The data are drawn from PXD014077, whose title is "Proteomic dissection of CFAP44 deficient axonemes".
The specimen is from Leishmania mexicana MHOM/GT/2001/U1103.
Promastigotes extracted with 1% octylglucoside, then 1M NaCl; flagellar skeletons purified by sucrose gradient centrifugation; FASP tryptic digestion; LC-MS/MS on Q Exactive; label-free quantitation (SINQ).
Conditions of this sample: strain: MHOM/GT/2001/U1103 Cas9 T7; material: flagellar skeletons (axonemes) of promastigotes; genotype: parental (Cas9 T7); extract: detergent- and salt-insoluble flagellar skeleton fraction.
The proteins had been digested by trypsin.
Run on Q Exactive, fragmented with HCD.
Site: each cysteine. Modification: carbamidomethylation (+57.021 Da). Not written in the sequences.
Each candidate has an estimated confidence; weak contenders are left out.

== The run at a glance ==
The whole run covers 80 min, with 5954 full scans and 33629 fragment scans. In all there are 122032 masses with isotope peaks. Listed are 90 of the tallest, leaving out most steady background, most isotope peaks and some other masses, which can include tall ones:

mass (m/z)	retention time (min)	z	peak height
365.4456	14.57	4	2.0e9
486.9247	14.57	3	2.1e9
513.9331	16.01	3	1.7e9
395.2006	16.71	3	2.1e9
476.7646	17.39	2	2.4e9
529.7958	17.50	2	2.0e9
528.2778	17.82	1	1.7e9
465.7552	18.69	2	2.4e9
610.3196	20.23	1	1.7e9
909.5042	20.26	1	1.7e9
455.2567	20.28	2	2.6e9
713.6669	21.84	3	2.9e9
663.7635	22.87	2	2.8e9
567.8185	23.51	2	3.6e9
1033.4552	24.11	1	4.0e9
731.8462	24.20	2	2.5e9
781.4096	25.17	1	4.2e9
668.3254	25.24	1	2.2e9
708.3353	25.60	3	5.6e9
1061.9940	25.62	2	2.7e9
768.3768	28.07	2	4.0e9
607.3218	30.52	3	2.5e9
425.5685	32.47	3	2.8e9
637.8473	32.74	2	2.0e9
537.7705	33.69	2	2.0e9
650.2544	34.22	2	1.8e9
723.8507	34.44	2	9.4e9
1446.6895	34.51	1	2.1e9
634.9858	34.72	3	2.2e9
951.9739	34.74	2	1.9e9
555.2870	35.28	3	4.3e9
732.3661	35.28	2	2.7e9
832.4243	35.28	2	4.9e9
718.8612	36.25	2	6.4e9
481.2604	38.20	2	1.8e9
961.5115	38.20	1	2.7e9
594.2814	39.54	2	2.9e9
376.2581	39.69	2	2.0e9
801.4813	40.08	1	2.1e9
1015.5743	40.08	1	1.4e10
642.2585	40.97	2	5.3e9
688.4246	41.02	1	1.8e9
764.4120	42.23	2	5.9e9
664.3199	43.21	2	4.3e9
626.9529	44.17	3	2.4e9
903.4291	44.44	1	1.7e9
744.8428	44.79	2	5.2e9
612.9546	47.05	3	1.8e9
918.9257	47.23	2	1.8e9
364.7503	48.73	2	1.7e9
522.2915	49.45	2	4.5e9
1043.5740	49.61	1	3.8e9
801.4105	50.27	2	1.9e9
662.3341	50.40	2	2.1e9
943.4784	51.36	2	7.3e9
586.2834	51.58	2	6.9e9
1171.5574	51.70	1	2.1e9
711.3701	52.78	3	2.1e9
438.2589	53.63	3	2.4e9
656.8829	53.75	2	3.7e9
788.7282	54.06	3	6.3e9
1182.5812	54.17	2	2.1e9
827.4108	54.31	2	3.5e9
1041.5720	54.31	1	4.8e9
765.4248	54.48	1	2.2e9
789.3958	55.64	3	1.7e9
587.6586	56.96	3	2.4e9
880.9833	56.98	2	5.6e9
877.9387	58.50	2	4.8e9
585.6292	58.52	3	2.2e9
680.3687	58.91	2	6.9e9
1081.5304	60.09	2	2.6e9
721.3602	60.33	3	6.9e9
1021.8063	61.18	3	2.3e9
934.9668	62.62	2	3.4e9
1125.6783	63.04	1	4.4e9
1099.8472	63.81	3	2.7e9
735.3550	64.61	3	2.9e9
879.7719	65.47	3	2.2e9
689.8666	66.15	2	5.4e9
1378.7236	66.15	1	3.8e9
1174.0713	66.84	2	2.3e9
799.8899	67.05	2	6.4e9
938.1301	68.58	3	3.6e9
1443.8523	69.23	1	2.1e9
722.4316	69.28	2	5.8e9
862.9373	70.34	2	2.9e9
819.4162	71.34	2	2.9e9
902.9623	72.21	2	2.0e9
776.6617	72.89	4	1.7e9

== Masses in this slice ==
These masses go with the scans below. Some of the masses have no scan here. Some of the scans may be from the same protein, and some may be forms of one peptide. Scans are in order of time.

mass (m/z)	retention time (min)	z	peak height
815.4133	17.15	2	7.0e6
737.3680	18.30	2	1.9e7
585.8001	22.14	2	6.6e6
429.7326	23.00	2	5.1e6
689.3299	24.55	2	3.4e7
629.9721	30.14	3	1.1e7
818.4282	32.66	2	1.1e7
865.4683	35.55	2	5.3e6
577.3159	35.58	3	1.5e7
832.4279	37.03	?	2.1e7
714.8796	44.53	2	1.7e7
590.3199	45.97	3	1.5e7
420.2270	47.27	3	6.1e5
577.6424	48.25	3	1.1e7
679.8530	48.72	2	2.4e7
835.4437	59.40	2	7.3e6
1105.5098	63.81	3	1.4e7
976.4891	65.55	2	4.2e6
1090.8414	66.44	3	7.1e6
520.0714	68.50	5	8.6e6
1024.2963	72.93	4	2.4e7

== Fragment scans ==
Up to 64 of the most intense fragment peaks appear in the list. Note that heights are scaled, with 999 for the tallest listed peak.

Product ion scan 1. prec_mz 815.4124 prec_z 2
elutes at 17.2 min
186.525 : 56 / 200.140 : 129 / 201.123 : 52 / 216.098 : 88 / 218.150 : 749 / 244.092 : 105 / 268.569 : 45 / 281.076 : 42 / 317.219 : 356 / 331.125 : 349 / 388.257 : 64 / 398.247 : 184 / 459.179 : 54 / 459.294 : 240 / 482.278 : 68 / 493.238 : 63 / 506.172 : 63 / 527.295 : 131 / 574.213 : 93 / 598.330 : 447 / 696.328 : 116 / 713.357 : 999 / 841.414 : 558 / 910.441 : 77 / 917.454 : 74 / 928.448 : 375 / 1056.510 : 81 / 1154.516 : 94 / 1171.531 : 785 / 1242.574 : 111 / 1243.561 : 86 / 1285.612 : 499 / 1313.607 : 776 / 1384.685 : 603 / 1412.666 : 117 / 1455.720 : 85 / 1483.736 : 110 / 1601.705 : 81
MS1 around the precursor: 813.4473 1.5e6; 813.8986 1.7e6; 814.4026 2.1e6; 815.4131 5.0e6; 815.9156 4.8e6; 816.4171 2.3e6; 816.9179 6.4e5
Peaks accounted for:
ion	m/z
b6	713.357
b10	1171.531
b12	1313.607
y2	218.150
a13	1384.685
b7	841.414
a12	1285.612
b5	598.330
b8	928.448
y3	317.219
internal-DQS	331.125
y5	459.294
b3	398.247
b4	527.295
y2-18	200.140
b13	1412.666
b6-17	696.328
b11	1242.574
b14	1483.736
internal-DQ	244.092
b10-17	1154.516
internal-QS	216.098
y14-18	1455.720
b9	1056.510
b8-18	910.441
y9	917.454
y4	388.257
y2-17	201.123
Proposed peptide: RIQEADQSQDAAVAK
Assignment confidence: high
Source protein: Uncharacterized protein (LMXM_08_29_0150, E9AM64)

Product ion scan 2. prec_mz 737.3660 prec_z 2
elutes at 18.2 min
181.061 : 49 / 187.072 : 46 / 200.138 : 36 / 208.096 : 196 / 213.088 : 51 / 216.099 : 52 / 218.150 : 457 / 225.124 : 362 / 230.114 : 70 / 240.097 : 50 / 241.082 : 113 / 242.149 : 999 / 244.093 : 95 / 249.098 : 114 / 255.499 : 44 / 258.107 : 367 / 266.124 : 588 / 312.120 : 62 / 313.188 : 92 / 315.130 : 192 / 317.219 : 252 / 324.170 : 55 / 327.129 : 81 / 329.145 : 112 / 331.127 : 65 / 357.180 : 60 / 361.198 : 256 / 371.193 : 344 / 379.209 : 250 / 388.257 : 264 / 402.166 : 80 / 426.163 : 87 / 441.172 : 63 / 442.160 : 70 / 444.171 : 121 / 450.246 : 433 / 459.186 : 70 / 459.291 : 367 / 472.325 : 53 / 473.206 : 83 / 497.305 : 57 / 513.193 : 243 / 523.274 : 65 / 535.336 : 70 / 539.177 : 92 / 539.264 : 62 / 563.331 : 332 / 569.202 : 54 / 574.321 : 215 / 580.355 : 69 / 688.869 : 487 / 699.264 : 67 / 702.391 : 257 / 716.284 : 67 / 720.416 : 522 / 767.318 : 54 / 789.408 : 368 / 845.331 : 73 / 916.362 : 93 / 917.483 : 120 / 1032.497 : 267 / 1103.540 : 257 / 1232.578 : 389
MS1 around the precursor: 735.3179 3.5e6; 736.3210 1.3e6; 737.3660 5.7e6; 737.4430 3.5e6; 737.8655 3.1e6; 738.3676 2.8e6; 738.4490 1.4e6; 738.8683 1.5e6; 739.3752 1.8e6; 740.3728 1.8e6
Relative to scan 1, the neutral mass is about 156.09 Da lighter. Shared peaks include scan 1's y2, y3, y4 and y5. Shifted by that mass: that scan's b3 to 242.149 (b2 here), b4 to 371.193 (b3 here).
Peaks accounted for:
ion	m/z
b2	242.149
y2	218.150
y12	1232.578
y8	789.408
internal-QE	258.107
y5	459.291
b2-17	225.124
b3	371.193
y10	1032.497
y4	388.257
y11	1103.540
y3	317.219
y6	574.321
internal-ADQ	315.130
internal-QEAD	444.171
y9	917.483
internal-QEA	329.145
internal-DQ	244.093
internal-AAVA	313.188
internal-ADQS	402.166
internal-QE-28	230.114
internal-DQSQ	459.186
internal-DQS	331.127
internal-DAAV	357.180
internal-QS	216.099
internal-QE-18	240.097
internal-AD	187.072
y2-18	200.138
Proposed peptide: IQEADQSQDAAVAK
Assignment confidence: high
Source protein: Uncharacterized protein (LMXM_08_29_0150, E9AM64)

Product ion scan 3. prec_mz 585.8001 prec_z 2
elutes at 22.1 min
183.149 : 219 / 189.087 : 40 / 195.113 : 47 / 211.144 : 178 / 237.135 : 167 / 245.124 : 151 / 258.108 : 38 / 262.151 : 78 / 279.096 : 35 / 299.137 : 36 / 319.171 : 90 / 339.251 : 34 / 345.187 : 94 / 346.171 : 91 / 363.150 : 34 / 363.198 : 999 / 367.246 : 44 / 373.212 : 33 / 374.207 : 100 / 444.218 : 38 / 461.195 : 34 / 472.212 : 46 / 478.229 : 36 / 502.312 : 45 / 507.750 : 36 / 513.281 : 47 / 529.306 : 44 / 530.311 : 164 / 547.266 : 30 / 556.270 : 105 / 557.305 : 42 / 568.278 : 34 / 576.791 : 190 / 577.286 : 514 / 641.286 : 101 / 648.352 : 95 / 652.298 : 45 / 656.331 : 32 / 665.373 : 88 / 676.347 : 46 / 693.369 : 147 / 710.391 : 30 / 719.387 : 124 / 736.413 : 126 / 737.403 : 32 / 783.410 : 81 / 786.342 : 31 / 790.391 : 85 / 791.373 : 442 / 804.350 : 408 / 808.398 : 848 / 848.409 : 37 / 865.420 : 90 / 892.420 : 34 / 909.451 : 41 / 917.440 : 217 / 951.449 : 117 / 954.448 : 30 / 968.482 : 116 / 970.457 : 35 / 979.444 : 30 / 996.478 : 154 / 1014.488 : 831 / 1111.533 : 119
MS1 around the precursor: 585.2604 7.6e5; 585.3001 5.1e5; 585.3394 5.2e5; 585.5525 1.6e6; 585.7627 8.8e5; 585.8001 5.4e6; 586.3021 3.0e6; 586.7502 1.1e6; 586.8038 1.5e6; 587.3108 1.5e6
Peaks accounted for:
ion	m/z
y3	363.198
b6	808.398
y8	1014.488
parent-17^2	577.286
b6-17	791.373
y6	804.350
internal-PI-28	183.149
y7	917.440
parent-18^2	576.791
internal-PI	211.144
b2-17	237.135
b4	530.311
b8	996.478
y2-17	245.124
b5	693.369
a8	968.482
y5	641.286
internal-PIY	374.207
y3-18	345.187
y3-17	346.171
a5	665.373
b6-18	790.391
y2	262.151
b4-17	513.281
b5-17	676.347
internal-PIYYD	652.298
a4	502.312
b3	367.246
b7	909.451
internal-TS	189.087
y8^2	507.750
y4	478.229
internal-YD	279.096
b7-17	892.420
a3	339.251
y4-17	461.195
y6-18	786.342
b8-17	979.444
Proposed peptide: RPIYYDTSR
Assignment confidence: high
Source protein: S-adenosylmethionine synthase (LMXM_29_3500, E9B1C6)

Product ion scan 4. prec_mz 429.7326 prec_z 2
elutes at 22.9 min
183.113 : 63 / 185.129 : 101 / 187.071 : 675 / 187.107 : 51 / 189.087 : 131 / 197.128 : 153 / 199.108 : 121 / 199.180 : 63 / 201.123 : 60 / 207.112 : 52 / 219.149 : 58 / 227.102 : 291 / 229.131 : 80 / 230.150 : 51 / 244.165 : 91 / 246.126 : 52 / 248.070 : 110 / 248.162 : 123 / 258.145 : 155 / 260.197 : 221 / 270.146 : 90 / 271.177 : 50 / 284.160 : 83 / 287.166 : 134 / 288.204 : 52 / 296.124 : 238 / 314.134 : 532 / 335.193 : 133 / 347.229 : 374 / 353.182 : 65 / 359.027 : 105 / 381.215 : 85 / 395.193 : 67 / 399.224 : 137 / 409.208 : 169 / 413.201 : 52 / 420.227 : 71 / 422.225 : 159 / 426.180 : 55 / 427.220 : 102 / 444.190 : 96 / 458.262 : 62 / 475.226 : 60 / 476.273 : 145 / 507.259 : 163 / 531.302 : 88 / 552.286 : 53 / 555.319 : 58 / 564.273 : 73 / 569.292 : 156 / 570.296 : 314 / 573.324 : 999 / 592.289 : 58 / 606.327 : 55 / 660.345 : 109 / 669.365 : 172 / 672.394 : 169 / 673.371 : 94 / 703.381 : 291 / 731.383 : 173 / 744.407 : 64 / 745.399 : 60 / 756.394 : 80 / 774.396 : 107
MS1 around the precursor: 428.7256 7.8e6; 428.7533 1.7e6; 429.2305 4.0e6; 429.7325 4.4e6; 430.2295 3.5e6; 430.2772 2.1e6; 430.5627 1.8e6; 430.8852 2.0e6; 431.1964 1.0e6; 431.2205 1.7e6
Peaks accounted for:
ion	m/z
y5	573.324
b2	187.071
internal-PES	314.134
y3	347.229
internal-PES-18	296.124
y2	260.197
y6	672.394
a3	258.145
y4	476.273
y5^2	287.166
internal-PESI	427.220
y4-18	458.262
y5-18	555.319
internal-VPES	413.201
Proposed peptide: GEVPESIK
Assignment confidence: high
Source protein: ATP-dependent Clp protease subunit, heat shock protein 78 (HSP78) (LMXM_02_0710, E9AJN3)

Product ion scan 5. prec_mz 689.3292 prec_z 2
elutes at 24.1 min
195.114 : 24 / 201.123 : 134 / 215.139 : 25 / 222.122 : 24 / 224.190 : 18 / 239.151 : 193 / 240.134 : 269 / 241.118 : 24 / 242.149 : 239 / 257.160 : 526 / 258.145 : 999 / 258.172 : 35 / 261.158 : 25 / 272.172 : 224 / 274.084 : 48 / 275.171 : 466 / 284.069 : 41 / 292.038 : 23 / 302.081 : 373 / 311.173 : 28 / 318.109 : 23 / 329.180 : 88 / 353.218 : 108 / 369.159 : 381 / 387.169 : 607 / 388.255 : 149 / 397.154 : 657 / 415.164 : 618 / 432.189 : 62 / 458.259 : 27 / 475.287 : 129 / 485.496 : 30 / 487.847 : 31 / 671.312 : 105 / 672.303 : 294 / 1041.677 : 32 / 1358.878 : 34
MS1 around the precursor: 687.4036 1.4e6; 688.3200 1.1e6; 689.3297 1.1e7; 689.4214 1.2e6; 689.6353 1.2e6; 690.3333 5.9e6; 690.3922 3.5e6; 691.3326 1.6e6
Peaks accounted for: none made
Proposed peptide: no reliable match

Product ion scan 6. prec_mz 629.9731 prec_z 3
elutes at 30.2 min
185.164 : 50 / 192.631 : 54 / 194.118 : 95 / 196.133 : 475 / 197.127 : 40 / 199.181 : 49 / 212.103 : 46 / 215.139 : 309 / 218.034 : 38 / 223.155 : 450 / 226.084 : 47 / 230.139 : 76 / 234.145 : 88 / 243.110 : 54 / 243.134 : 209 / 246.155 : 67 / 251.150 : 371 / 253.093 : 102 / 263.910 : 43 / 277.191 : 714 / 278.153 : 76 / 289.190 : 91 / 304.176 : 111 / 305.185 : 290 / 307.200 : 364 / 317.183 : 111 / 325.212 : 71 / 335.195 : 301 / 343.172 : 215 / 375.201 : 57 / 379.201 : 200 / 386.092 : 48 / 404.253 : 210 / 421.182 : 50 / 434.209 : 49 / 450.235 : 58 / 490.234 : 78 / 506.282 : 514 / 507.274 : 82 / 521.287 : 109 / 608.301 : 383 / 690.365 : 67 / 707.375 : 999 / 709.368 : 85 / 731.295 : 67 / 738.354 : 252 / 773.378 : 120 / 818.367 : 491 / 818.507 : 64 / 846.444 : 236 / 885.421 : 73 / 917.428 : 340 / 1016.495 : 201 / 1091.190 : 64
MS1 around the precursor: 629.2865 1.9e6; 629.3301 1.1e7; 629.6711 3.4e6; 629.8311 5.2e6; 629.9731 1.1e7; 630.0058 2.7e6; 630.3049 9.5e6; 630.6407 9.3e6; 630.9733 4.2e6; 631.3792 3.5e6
Peaks accounted for:
ion	m/z
a2	223.155
b2	251.150
y3	335.195
b7	738.354
y7	773.378
b3-18	304.176
y3-18	317.183
y5	521.287
y2	234.145
b8	885.421
b8-18^2	434.209
Proposed peptide: HLASSQNFMVHDSVTSK
Assignment confidence: fairly high
Source protein: ATP-dependent Clp protease subunit, heat shock protein 78 (HSP78) (LMXM_02_0710, E9AJN3)

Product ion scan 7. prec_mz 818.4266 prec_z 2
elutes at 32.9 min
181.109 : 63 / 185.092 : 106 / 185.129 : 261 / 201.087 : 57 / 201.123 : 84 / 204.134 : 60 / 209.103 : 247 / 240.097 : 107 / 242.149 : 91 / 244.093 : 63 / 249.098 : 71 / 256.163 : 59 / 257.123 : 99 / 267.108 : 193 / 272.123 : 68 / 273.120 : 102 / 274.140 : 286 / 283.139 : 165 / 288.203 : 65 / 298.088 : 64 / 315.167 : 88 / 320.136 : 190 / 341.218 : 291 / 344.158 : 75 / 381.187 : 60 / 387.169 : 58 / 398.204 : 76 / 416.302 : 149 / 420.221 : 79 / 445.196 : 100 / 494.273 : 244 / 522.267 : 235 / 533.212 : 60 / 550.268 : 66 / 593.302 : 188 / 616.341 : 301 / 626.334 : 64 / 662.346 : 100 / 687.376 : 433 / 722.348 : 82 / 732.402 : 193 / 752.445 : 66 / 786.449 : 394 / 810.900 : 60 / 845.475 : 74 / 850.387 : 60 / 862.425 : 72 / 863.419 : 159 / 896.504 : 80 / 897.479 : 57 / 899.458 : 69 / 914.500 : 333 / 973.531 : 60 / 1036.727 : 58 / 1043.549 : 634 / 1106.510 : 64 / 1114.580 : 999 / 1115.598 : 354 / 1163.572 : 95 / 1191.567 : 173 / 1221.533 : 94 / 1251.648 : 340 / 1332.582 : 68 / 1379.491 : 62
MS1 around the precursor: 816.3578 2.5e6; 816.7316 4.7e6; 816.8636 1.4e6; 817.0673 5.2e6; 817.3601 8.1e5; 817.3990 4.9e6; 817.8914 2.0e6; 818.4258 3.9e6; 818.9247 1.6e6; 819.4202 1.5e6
Peaks accounted for:
ion	m/z
y11	1114.580
y10	1043.549
y7	687.376
y8	786.449
y12	1251.648
y9	914.500
y6	616.341
internal-VAGL	341.218
b2	185.129
internal-HA	209.103
a5	494.273
b5	522.267
internal-EH	267.108
b6	593.302
internal-AGL	242.149
b7	722.348
y9-18	896.504
internal-EH-18	249.098
internal-AAE	272.123
y12^2	626.334
internal-HA-28	181.109
b3	256.163
internal-AE	201.087
y9-17	897.479
Proposed peptide: LAAEHAEQVAGLEAAR
Assignment confidence: high
Source protein: Uncharacterized protein (LMXM_32_2270, E9B466)

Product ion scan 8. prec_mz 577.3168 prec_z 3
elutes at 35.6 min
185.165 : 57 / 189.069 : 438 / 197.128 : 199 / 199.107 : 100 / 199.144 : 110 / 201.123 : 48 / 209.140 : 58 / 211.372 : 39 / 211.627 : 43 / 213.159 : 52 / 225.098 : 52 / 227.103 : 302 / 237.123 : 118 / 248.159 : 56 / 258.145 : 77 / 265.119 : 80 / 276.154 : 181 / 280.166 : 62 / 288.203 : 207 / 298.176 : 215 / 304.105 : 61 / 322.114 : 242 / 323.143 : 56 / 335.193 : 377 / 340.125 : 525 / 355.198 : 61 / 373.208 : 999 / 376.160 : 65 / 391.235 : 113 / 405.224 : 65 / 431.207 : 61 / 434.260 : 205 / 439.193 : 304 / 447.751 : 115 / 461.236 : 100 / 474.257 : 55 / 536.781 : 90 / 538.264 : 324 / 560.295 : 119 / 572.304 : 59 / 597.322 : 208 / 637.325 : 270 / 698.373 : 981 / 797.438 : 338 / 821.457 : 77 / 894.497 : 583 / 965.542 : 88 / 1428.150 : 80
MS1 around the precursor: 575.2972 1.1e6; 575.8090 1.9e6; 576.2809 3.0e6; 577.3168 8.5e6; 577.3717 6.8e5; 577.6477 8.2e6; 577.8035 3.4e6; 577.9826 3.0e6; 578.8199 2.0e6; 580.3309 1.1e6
Peaks accounted for:
ion	m/z
y3	373.208
b3	340.125
b5	538.264
b4	439.193
b6	637.325
b3-18	322.114
y2	276.154
b10^2	536.781
b8	821.457
y2-18	258.145
y3-18	355.198
b11^2	572.304
y4	474.257
Proposed peptide: DSHVVVIANHALTPEK
Assignment confidence: fairly high
Source protein: ATP-dependent Clp protease subunit, heat shock protein 78 (HSP78) (LMXM_02_0710, E9AJN3)

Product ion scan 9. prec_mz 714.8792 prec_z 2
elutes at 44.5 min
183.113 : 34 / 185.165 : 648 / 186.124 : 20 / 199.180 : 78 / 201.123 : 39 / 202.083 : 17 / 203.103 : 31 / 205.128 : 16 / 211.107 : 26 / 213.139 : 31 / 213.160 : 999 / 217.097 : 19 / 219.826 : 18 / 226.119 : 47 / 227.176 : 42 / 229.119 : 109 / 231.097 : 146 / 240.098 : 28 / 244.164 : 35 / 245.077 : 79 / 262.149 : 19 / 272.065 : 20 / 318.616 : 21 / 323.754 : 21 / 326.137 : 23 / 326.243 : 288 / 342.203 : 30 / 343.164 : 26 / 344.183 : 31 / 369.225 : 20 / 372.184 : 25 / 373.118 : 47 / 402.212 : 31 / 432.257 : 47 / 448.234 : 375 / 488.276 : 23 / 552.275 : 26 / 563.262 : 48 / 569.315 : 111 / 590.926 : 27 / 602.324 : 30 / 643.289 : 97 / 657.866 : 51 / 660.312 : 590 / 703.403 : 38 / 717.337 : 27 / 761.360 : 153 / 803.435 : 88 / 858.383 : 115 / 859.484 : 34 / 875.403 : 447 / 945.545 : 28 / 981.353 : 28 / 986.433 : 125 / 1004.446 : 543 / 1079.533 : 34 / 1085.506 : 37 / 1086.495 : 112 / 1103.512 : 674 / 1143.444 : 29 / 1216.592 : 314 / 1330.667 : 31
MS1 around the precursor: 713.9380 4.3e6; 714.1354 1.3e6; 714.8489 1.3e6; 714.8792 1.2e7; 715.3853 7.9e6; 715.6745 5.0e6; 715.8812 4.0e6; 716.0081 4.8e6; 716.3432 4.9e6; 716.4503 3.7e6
Peaks accounted for:
ion	m/z
b2	213.160
y9	1103.512
a2	185.165
y5	660.312
y8	1004.446
y7	875.403
y3	448.234
y10	1216.592
b3	326.243
y6	761.360
y8-18	986.433
y7-17	858.383
y9-17	1086.495
internal-VE	229.119
y5-17	643.289
internal-LI-28	199.180
y4	563.262
internal-PDC	373.118
internal-LI	227.176
internal-VE-28	201.123
y9-18	1085.506
internal-IVE	342.203
internal-VE-18	211.107
internal-VEN	343.164
Proposed peptide: VLIVENTPDCIR
Assignment confidence: high
Source protein: Mitochondrial import inner membrane translocase subunit TIM50 (LMXM_34_0190, E9B5Q7)

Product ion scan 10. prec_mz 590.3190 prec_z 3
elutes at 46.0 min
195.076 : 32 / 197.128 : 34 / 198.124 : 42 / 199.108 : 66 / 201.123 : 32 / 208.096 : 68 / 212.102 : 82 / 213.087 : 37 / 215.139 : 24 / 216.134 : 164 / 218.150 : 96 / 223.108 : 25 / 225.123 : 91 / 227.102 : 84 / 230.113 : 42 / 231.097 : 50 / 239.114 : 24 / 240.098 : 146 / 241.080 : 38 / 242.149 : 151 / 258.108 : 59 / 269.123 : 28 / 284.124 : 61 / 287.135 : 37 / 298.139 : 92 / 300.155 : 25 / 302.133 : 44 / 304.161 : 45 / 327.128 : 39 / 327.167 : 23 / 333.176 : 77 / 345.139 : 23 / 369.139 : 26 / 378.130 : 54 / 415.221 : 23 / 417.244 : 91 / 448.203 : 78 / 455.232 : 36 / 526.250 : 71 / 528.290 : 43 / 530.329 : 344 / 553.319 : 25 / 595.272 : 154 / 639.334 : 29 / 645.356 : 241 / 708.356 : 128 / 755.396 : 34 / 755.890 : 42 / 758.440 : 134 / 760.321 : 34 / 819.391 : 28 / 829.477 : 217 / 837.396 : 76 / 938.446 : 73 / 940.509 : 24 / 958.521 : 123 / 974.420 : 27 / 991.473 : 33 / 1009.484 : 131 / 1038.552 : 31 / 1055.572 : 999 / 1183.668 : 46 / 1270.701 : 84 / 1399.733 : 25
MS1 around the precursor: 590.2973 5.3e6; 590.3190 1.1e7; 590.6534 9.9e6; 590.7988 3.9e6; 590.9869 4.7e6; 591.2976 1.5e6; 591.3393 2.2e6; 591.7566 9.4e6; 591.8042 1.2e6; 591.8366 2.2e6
Peaks accounted for:
ion	m/z
y9	1055.572
y4	530.329
y5	645.356
y7	829.477
internal-SK	216.134
b2	242.149
internal-QE-18	240.098
y6	758.440
y8	958.521
internal-PEA	298.139
y3	417.244
b2-17	225.123
internal-PE	227.102
y11	1270.701
internal-PEALD	526.250
internal-PE-28	199.108
internal-QE	258.108
y10	1183.668
y2	304.161
y9^2	528.290
internal-QE-28	230.113
y13-17^2	755.890
internal-SK-18	198.124
internal-QES-18	327.128
y2-17	287.135
y13-18^2	755.396
y9-17	1038.552
internal-PEALDL	639.334
y12	1399.733
internal-ALD	300.155
y8-18	940.509
internal-QES	345.139
Proposed peptide: LQQESKPEALDLIER
Assignment confidence: high
Source protein: ATP-dependent Clp protease subunit, heat shock protein 78 (HSP78) (LMXM_02_0710, E9AJN3)
Another precursor seems to contribute: AVATELFDDAK [z=2] - y2 218.150, y3 333.176, y4 448.203, y5 595.272, y6 708.356, y7 837.396, y8 938.446, y9 1009.484

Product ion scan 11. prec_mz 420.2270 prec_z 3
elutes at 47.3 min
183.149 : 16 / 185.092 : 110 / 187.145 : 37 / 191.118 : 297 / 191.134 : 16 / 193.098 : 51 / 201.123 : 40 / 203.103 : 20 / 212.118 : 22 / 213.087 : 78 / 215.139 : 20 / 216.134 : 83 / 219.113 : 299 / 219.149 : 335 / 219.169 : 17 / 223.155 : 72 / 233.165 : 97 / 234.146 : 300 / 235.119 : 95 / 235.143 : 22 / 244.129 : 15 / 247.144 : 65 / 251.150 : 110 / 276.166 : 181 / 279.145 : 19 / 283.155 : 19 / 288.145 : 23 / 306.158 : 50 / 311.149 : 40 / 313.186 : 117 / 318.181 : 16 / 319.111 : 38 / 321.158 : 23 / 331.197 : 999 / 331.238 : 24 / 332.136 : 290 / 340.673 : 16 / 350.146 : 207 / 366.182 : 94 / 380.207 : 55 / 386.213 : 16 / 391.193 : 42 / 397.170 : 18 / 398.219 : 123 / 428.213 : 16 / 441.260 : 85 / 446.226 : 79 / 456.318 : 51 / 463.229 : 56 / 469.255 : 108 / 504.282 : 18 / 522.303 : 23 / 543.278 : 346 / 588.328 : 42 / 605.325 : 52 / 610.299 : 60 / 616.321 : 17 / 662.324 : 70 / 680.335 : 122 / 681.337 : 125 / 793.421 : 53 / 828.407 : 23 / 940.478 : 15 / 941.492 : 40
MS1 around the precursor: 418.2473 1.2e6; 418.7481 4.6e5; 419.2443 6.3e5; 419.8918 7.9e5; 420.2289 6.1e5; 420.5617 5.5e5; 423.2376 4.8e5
Peaks accounted for:
ion	m/z
y3	331.197
y5	543.278
a2	219.149
y2	234.146
internal-FA	219.113
internal-FA-28	191.118
internal-HPD	350.146
y6 isotope	681.337
internal-FIH	398.219
y6	680.335
y3-18	313.186
internal-IH	251.150
internal-PS	185.092
internal-AFIH	469.255
internal-HP	235.119
internal-FAF	366.182
y2-18	216.134
y4	446.226
internal-PD	213.087
internal-IH-28	223.155
y6-18	662.324
b2	247.144
internal-IHPD	463.229
y7	793.421
internal-PDPS	397.170
b3	318.181
y6^2	340.673
y4-18	428.213
y8	940.478
Proposed peptide: VFAFIHPDPSK at M+1
Assignment confidence: high
Source protein: Uncharacterized protein (LMXM_08_29_0150, E9AM64)

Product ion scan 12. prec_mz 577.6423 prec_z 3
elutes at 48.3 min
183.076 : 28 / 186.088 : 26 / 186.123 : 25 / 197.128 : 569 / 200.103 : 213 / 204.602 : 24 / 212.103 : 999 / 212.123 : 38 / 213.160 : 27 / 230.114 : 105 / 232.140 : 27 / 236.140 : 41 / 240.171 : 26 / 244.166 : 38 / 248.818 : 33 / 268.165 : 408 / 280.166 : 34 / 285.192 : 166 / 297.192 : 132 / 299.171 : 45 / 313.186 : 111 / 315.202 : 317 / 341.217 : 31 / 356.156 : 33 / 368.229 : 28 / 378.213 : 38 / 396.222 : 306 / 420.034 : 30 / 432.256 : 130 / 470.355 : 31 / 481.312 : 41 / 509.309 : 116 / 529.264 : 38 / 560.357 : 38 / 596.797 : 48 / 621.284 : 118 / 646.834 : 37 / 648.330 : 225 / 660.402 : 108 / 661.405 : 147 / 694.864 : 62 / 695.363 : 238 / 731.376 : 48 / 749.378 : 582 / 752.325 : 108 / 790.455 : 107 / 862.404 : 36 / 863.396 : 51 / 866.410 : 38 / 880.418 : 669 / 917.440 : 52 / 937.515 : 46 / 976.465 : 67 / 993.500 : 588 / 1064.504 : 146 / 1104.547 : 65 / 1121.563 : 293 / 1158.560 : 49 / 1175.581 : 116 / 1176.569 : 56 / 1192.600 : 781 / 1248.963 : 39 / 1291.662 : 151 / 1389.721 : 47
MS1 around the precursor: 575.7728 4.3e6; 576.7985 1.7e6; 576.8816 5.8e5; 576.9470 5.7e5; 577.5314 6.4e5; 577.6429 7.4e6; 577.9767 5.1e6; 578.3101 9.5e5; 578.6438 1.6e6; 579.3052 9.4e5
Peaks accounted for:
ion	m/z
b3-18	212.103
y10	1192.600
y7	880.418
y8	993.500
y6	749.378
internal-PV	197.128
internal-GIP	268.165
internal-PVAQ	396.222
y9	1121.563
y5	648.330
internal-AQ	200.103
y11	1291.662
y3	432.256
internal-PVAQL	509.309
y10-17	1175.581
internal-AQL	313.186
b3	230.114
y12^2	694.864
y7-17	863.396
y10^2	596.797
internal-VAQ	299.171
y7-18	862.404
Proposed peptide: ATGIPVAQLMTSEREK
Assignment confidence: high
Source protein: ATP-dependent Clp protease subunit, heat shock protein 78 (HSP78) (LMXM_02_0710, E9AJN3)

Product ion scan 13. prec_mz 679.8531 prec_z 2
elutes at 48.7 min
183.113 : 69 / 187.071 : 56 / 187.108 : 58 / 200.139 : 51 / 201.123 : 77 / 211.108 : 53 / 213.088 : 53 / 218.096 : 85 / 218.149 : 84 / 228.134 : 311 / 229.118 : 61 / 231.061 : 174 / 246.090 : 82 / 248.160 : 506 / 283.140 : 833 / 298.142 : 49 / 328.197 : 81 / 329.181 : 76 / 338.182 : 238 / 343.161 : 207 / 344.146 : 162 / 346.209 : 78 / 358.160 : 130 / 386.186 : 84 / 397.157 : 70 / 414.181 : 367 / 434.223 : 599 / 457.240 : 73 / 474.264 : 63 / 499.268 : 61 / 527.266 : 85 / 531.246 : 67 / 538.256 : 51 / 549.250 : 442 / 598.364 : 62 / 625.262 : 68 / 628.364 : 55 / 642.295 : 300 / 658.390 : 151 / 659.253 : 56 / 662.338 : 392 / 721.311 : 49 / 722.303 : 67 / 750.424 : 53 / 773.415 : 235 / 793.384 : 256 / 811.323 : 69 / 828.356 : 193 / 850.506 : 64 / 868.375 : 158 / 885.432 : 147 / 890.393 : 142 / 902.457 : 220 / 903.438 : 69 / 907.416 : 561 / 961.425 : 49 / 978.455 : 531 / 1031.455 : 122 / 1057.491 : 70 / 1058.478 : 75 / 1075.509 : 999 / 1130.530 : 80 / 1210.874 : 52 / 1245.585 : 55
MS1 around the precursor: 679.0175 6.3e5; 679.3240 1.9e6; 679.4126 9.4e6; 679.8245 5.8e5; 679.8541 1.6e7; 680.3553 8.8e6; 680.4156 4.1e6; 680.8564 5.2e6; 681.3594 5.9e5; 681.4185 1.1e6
Peaks accounted for:
ion	m/z
y10	1075.509
internal-PAN	283.140
y4	434.223
y8	907.416
y9	978.455
y2	248.160
y5	549.250
y6	662.338
internal-PANM	414.181
internal-PANMLD	642.295
y8-17	890.393
internal-NM-28	218.096
internal-PANML	527.266
internal-NM	246.090
internal-LD-28	201.123
y10-17	1058.478
y10-18	1057.491
y5-18	531.246
internal-LD	229.118
internal-GE	187.071
y10^2	538.256
y9-17	961.425
Proposed peptide: AVIPANMLDGETK
Assignment confidence: high
Source protein: S-adenosylmethionine synthase (LMXM_29_3500, E9B1C6)

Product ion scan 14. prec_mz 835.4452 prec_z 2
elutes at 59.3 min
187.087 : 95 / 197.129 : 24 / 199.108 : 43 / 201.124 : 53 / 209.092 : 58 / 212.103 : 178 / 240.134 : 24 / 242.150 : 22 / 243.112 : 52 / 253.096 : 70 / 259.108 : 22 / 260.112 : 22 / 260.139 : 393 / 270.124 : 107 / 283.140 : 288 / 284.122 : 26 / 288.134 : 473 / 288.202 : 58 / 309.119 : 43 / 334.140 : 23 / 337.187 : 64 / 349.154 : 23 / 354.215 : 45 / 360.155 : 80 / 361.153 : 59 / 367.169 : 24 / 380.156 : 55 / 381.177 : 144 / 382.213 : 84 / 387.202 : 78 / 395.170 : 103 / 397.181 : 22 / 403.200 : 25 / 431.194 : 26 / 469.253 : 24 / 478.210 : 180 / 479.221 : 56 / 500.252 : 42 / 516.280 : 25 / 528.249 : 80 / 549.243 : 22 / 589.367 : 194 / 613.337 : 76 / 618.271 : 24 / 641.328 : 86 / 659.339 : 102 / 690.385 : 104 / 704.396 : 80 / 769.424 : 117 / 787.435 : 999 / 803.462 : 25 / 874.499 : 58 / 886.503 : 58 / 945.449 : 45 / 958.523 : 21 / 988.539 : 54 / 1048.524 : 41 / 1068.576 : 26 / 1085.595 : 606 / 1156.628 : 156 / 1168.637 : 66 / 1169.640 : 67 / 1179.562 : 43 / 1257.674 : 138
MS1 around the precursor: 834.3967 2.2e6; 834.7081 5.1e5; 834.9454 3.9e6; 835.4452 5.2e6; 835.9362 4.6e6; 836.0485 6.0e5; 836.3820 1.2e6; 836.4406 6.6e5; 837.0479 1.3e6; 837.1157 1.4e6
Peaks accounted for:
ion	m/z
y7	787.435
b2	288.134
a2	260.139
internal-PNA	283.140
internal-PPGE	381.177
y7-18	769.424
b2-18	270.124
y6	690.385
internal-PPGEFL	641.328
internal-PPGEF	528.249
b3	387.202
y11 isotope	1169.640
y11	1168.637
y8	886.503
internal-PGEF	431.194
internal-PGE	284.122
internal-GEF	334.140
internal-NPNA	397.181
Proposed peptide: TWVNPNAVPPGEFLK at M+1
Assignment confidence: medium
Source protein: ATP-dependent Clp protease subunit, heat shock protein 78 (HSP78) (LMXM_02_0710, E9AJN3), if the peptide is right

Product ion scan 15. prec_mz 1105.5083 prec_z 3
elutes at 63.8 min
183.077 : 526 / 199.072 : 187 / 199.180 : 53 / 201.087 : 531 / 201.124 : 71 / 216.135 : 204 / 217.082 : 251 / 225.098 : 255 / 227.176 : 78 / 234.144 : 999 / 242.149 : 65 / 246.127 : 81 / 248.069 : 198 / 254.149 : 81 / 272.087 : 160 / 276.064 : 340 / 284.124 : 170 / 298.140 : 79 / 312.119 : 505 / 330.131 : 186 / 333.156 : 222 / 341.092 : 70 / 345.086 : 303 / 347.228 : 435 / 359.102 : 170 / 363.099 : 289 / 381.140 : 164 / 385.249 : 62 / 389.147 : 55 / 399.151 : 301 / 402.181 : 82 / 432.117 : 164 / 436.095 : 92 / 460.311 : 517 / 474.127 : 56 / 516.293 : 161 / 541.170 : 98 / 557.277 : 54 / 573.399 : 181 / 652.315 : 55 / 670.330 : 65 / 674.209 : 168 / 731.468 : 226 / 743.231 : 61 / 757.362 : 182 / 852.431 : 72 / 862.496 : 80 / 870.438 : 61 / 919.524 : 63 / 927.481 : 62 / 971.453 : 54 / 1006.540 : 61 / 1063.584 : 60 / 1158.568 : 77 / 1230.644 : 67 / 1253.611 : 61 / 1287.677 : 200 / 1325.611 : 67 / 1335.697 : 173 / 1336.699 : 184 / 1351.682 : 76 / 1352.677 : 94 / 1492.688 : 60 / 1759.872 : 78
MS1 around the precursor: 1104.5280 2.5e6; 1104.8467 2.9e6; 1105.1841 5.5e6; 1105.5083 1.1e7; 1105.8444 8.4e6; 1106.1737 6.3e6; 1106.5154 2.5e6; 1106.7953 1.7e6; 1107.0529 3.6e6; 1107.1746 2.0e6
Peaks accounted for: none made
Proposed peptide: no peptide assigned

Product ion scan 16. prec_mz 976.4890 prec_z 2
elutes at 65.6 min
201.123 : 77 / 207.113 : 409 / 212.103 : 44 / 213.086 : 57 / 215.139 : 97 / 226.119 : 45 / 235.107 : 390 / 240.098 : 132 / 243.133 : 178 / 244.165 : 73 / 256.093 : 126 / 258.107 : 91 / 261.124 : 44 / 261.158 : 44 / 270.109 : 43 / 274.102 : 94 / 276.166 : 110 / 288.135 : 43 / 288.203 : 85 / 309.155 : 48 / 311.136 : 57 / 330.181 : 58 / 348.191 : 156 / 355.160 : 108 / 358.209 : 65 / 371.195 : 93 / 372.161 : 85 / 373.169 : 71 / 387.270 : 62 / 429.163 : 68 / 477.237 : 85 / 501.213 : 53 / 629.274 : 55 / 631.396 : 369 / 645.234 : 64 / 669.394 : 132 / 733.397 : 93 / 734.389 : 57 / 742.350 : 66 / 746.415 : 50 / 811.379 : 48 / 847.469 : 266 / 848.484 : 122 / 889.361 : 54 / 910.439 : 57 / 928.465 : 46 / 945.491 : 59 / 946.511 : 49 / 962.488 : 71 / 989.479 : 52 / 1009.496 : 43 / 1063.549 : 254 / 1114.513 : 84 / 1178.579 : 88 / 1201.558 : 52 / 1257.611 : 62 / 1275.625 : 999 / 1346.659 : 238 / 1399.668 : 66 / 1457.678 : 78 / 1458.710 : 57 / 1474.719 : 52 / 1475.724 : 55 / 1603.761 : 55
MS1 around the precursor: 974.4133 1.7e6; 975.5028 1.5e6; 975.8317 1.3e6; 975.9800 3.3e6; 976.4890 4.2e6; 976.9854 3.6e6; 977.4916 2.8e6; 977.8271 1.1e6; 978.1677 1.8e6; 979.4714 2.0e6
Peaks accounted for:
ion	m/z
y11	1275.625
a2	207.113
b2	235.107
y5	631.396
y7	847.469
y9	1063.549
y12	1346.659
internal-LE	243.133
b3	348.191
internal-EQ-18	240.098
internal-LE-28	215.139
internal-LEQ	371.195
internal-EQ	258.107
y10	1178.579
y2	288.203
b4	477.237
y8	962.488
internal-PDTD	429.163
internal-PDTDTD	645.234
y3	387.270
y11-18	1257.611
b3-18	330.181
internal-PD	213.086
y14	1603.761
y13 isotope	1475.724
y13	1474.719
y6	746.415
internal-FL	261.158
Proposed peptide: SFLEQAPDTDTDMLVLR at M+1
Assignment confidence: fairly high
Source protein: Uncharacterized protein (LMXM_08_29_0150, E9AM64)

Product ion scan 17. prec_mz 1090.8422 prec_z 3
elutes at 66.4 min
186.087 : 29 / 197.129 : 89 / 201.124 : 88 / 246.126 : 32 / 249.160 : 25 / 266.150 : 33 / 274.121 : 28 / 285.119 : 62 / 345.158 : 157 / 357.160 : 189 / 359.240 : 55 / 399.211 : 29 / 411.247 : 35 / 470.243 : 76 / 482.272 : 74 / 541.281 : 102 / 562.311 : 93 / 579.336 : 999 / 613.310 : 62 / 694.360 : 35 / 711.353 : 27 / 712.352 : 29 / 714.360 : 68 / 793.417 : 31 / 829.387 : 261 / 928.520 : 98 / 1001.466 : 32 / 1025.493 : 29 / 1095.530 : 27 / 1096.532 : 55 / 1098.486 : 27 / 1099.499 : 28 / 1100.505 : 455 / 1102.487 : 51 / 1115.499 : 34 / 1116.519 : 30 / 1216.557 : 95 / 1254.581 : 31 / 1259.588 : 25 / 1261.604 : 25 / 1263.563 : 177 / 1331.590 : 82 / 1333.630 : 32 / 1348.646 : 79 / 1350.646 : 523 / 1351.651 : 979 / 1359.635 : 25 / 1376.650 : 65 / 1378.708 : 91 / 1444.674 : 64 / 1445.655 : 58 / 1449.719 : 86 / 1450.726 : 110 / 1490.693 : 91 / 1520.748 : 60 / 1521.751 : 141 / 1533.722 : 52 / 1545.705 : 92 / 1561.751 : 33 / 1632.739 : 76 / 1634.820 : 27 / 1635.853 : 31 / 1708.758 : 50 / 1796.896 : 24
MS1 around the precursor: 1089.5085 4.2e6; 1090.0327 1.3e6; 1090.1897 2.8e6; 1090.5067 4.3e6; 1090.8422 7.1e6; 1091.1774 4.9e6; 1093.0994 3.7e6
Peaks accounted for:
ion	m/z
y5	579.336
b10	1100.505
b7	829.387
b11	1263.563
y10	1216.557
y5-17	562.311
y13	1545.705
b13	1490.693
internal-PV	197.129
y11	1331.590
b4	482.272
b6	714.360
b12	1376.650
y12	1444.674
b5	613.310
y14	1708.758
y3	411.247
y6	694.360
y9	1115.499
b14	1561.751
y8	1001.466
internal-NA	186.087
y9-17	1098.486
b12-17	1359.635
Proposed peptide: REPVMTDVGDYINAYTLDTNCFDPAHVR at M+1
Assignment confidence: high
Source protein: Mitochondrial import inner membrane translocase subunit TIM50 (LMXM_34_0190, E9B5Q7)

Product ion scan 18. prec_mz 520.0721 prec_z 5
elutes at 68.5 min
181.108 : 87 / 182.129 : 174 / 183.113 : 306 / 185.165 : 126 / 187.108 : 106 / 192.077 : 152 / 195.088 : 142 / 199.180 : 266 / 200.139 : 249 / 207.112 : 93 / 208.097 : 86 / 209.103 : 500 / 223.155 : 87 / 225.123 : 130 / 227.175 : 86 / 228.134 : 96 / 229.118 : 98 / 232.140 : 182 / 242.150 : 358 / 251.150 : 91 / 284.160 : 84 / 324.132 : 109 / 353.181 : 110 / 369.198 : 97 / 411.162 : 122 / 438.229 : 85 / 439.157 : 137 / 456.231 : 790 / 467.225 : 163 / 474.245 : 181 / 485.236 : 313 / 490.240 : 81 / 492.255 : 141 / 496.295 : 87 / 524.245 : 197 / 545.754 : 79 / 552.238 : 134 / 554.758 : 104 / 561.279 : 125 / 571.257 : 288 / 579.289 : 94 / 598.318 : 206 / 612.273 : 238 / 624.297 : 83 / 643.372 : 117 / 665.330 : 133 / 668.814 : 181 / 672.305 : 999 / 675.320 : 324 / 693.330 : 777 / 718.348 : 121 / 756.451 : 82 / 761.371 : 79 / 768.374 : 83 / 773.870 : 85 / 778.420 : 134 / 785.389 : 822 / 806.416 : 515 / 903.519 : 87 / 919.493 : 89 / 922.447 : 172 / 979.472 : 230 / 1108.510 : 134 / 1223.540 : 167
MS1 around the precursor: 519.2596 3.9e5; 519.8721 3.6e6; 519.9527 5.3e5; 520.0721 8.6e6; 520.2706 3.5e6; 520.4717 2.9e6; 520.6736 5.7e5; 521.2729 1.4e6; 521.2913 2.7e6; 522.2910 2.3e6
Peaks accounted for:
ion	m/z
y6	672.305
y7	785.389
y4	456.231
b7	693.330
b8	806.416
b2	209.103
internal-LQ	242.150
b7-18	675.320
internal-PSVSN	485.236
y5	571.257
internal-IL-28	199.180
internal-NI-28	200.139
y11^2	612.273
y9	979.472
internal-PSVSNI	598.318
y2	232.140
b5-18	474.245
y12^2	668.814
y8	922.447
y11	1223.540
internal-HLTD	467.225
internal-GH	195.088
b5	492.255
internal-DEGH	439.157
y10	1108.510
a8	778.420
b6-18	561.279
y13^2	718.348
internal-EGH	324.132
internal-SV	187.108
y10^2	554.758
internal-LD	229.118
y3	369.198
internal-NI	228.134
b6	579.289
internal-HL	251.150
b9	919.493
a2	181.108
internal-HL-28	223.155
internal-IL	227.175
y14-17^2	773.870
internal-PSV	284.160
y9^2	490.240
y10-18^2	545.754
Proposed peptide: AHPSVSNILLQVLDEGHLTDSHGR at M+1
Assignment confidence: high
Source protein: ATP-dependent Clp protease subunit, heat shock protein 78 (HSP78) (LMXM_02_0710, E9AJN3)

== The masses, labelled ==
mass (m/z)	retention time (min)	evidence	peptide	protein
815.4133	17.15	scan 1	RIQEADQSQDAAVAK	Uncharacterized protein (E9AM64)
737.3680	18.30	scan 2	IQEADQSQDAAVAK	Uncharacterized protein (E9AM64)
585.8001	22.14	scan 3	RPIYYDTSR	S-adenosylmethionine synthase (E9B1C6)
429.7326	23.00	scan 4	GEVPESIK	ATP-dependent Clp protease subunit, heat shock protein 78 (HSP78) (E9AJN3)
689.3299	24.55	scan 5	unknown	-
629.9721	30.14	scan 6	HLASSQNFMVHDSVTSK	ATP-dependent Clp protease subunit, heat shock protein 78 (HSP78) (E9AJN3)
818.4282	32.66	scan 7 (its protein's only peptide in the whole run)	LAAEHAEQVAGLEAAR	Uncharacterized protein (E9B466) (rests on one peptide)
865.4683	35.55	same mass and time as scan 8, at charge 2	DSHVVVIANHALTPEK	ATP-dependent Clp protease subunit, heat shock protein 78 (HSP78) (E9AJN3)
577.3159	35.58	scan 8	DSHVVVIANHALTPEK	ATP-dependent Clp protease subunit, heat shock protein 78 (HSP78) (E9AJN3)
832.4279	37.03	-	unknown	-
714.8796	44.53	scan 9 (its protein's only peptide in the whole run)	VLIVENTPDCIR	Mitochondrial import inner membrane translocase subunit TIM50 (E9B5Q7) (rests on one peptide)
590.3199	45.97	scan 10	LQQESKPEALDLIER	ATP-dependent Clp protease subunit, heat shock protein 78 (HSP78) (E9AJN3)
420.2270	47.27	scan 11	VFAFIHPDPSK at M+1	Uncharacterized protein (E9AM64)
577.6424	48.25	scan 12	ATGIPVAQLMTSEREK	ATP-dependent Clp protease subunit, heat shock protein 78 (HSP78) (E9AJN3)
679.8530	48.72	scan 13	AVIPANMLDGETK	S-adenosylmethionine synthase (E9B1C6)
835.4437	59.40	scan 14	TWVNPNAVPPGEFLK at M+1 (uncertain)	ATP-dependent Clp protease subunit, heat shock protein 78 (HSP78) (E9AJN3), if the peptide is right
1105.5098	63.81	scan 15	unknown	-
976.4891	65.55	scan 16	SFLEQAPDTDTDMLVLR at M+1	Uncharacterized protein (E9AM64)
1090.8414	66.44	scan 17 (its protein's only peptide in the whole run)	REPVMTDVGDYINAYTLDTNCFDPAHVR at M+1	Mitochondrial import inner membrane translocase subunit TIM50 (E9B5Q7) (rests on one peptide)
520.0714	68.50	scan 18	AHPSVSNILLQVLDEGHLTDSHGR at M+1	ATP-dependent Clp protease subunit, heat shock protein 78 (HSP78) (E9AJN3)
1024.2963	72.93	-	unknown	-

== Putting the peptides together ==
- Scans 1, 2, 11 and 16: 4 peptides of Uncharacterized protein (LMXM_08_29_0150, E9AM64). These scans cover residues 172-188, 427-441 and 657-667 of its 692 residues.
- Scans 3 and 13: 2 peptides of S-adenosylmethionine synthase (LMXM_29_3500, E9B1C6). These scans cover residues 220-232 and 359-367 of its 392 residues.
- Scans 4, 6, 8, 10, 12 and 18: 6 peptides of ATP-dependent Clp protease subunit, heat shock protein 78 (HSP78) (LMXM_02_0710, E9AJN3). These scans cover residues 167-174, 345-359, 460-476, 485-500, 624-647 and 792-807 of its 817 residues. Scan 14 may belong here too.
- Scans 9 and 17: 2 peptides of Mitochondrial import inner membrane translocase subunit TIM50 (LMXM_34_0190, E9B5Q7). These scans cover residues 144-155 and 206-233 of its 240 residues.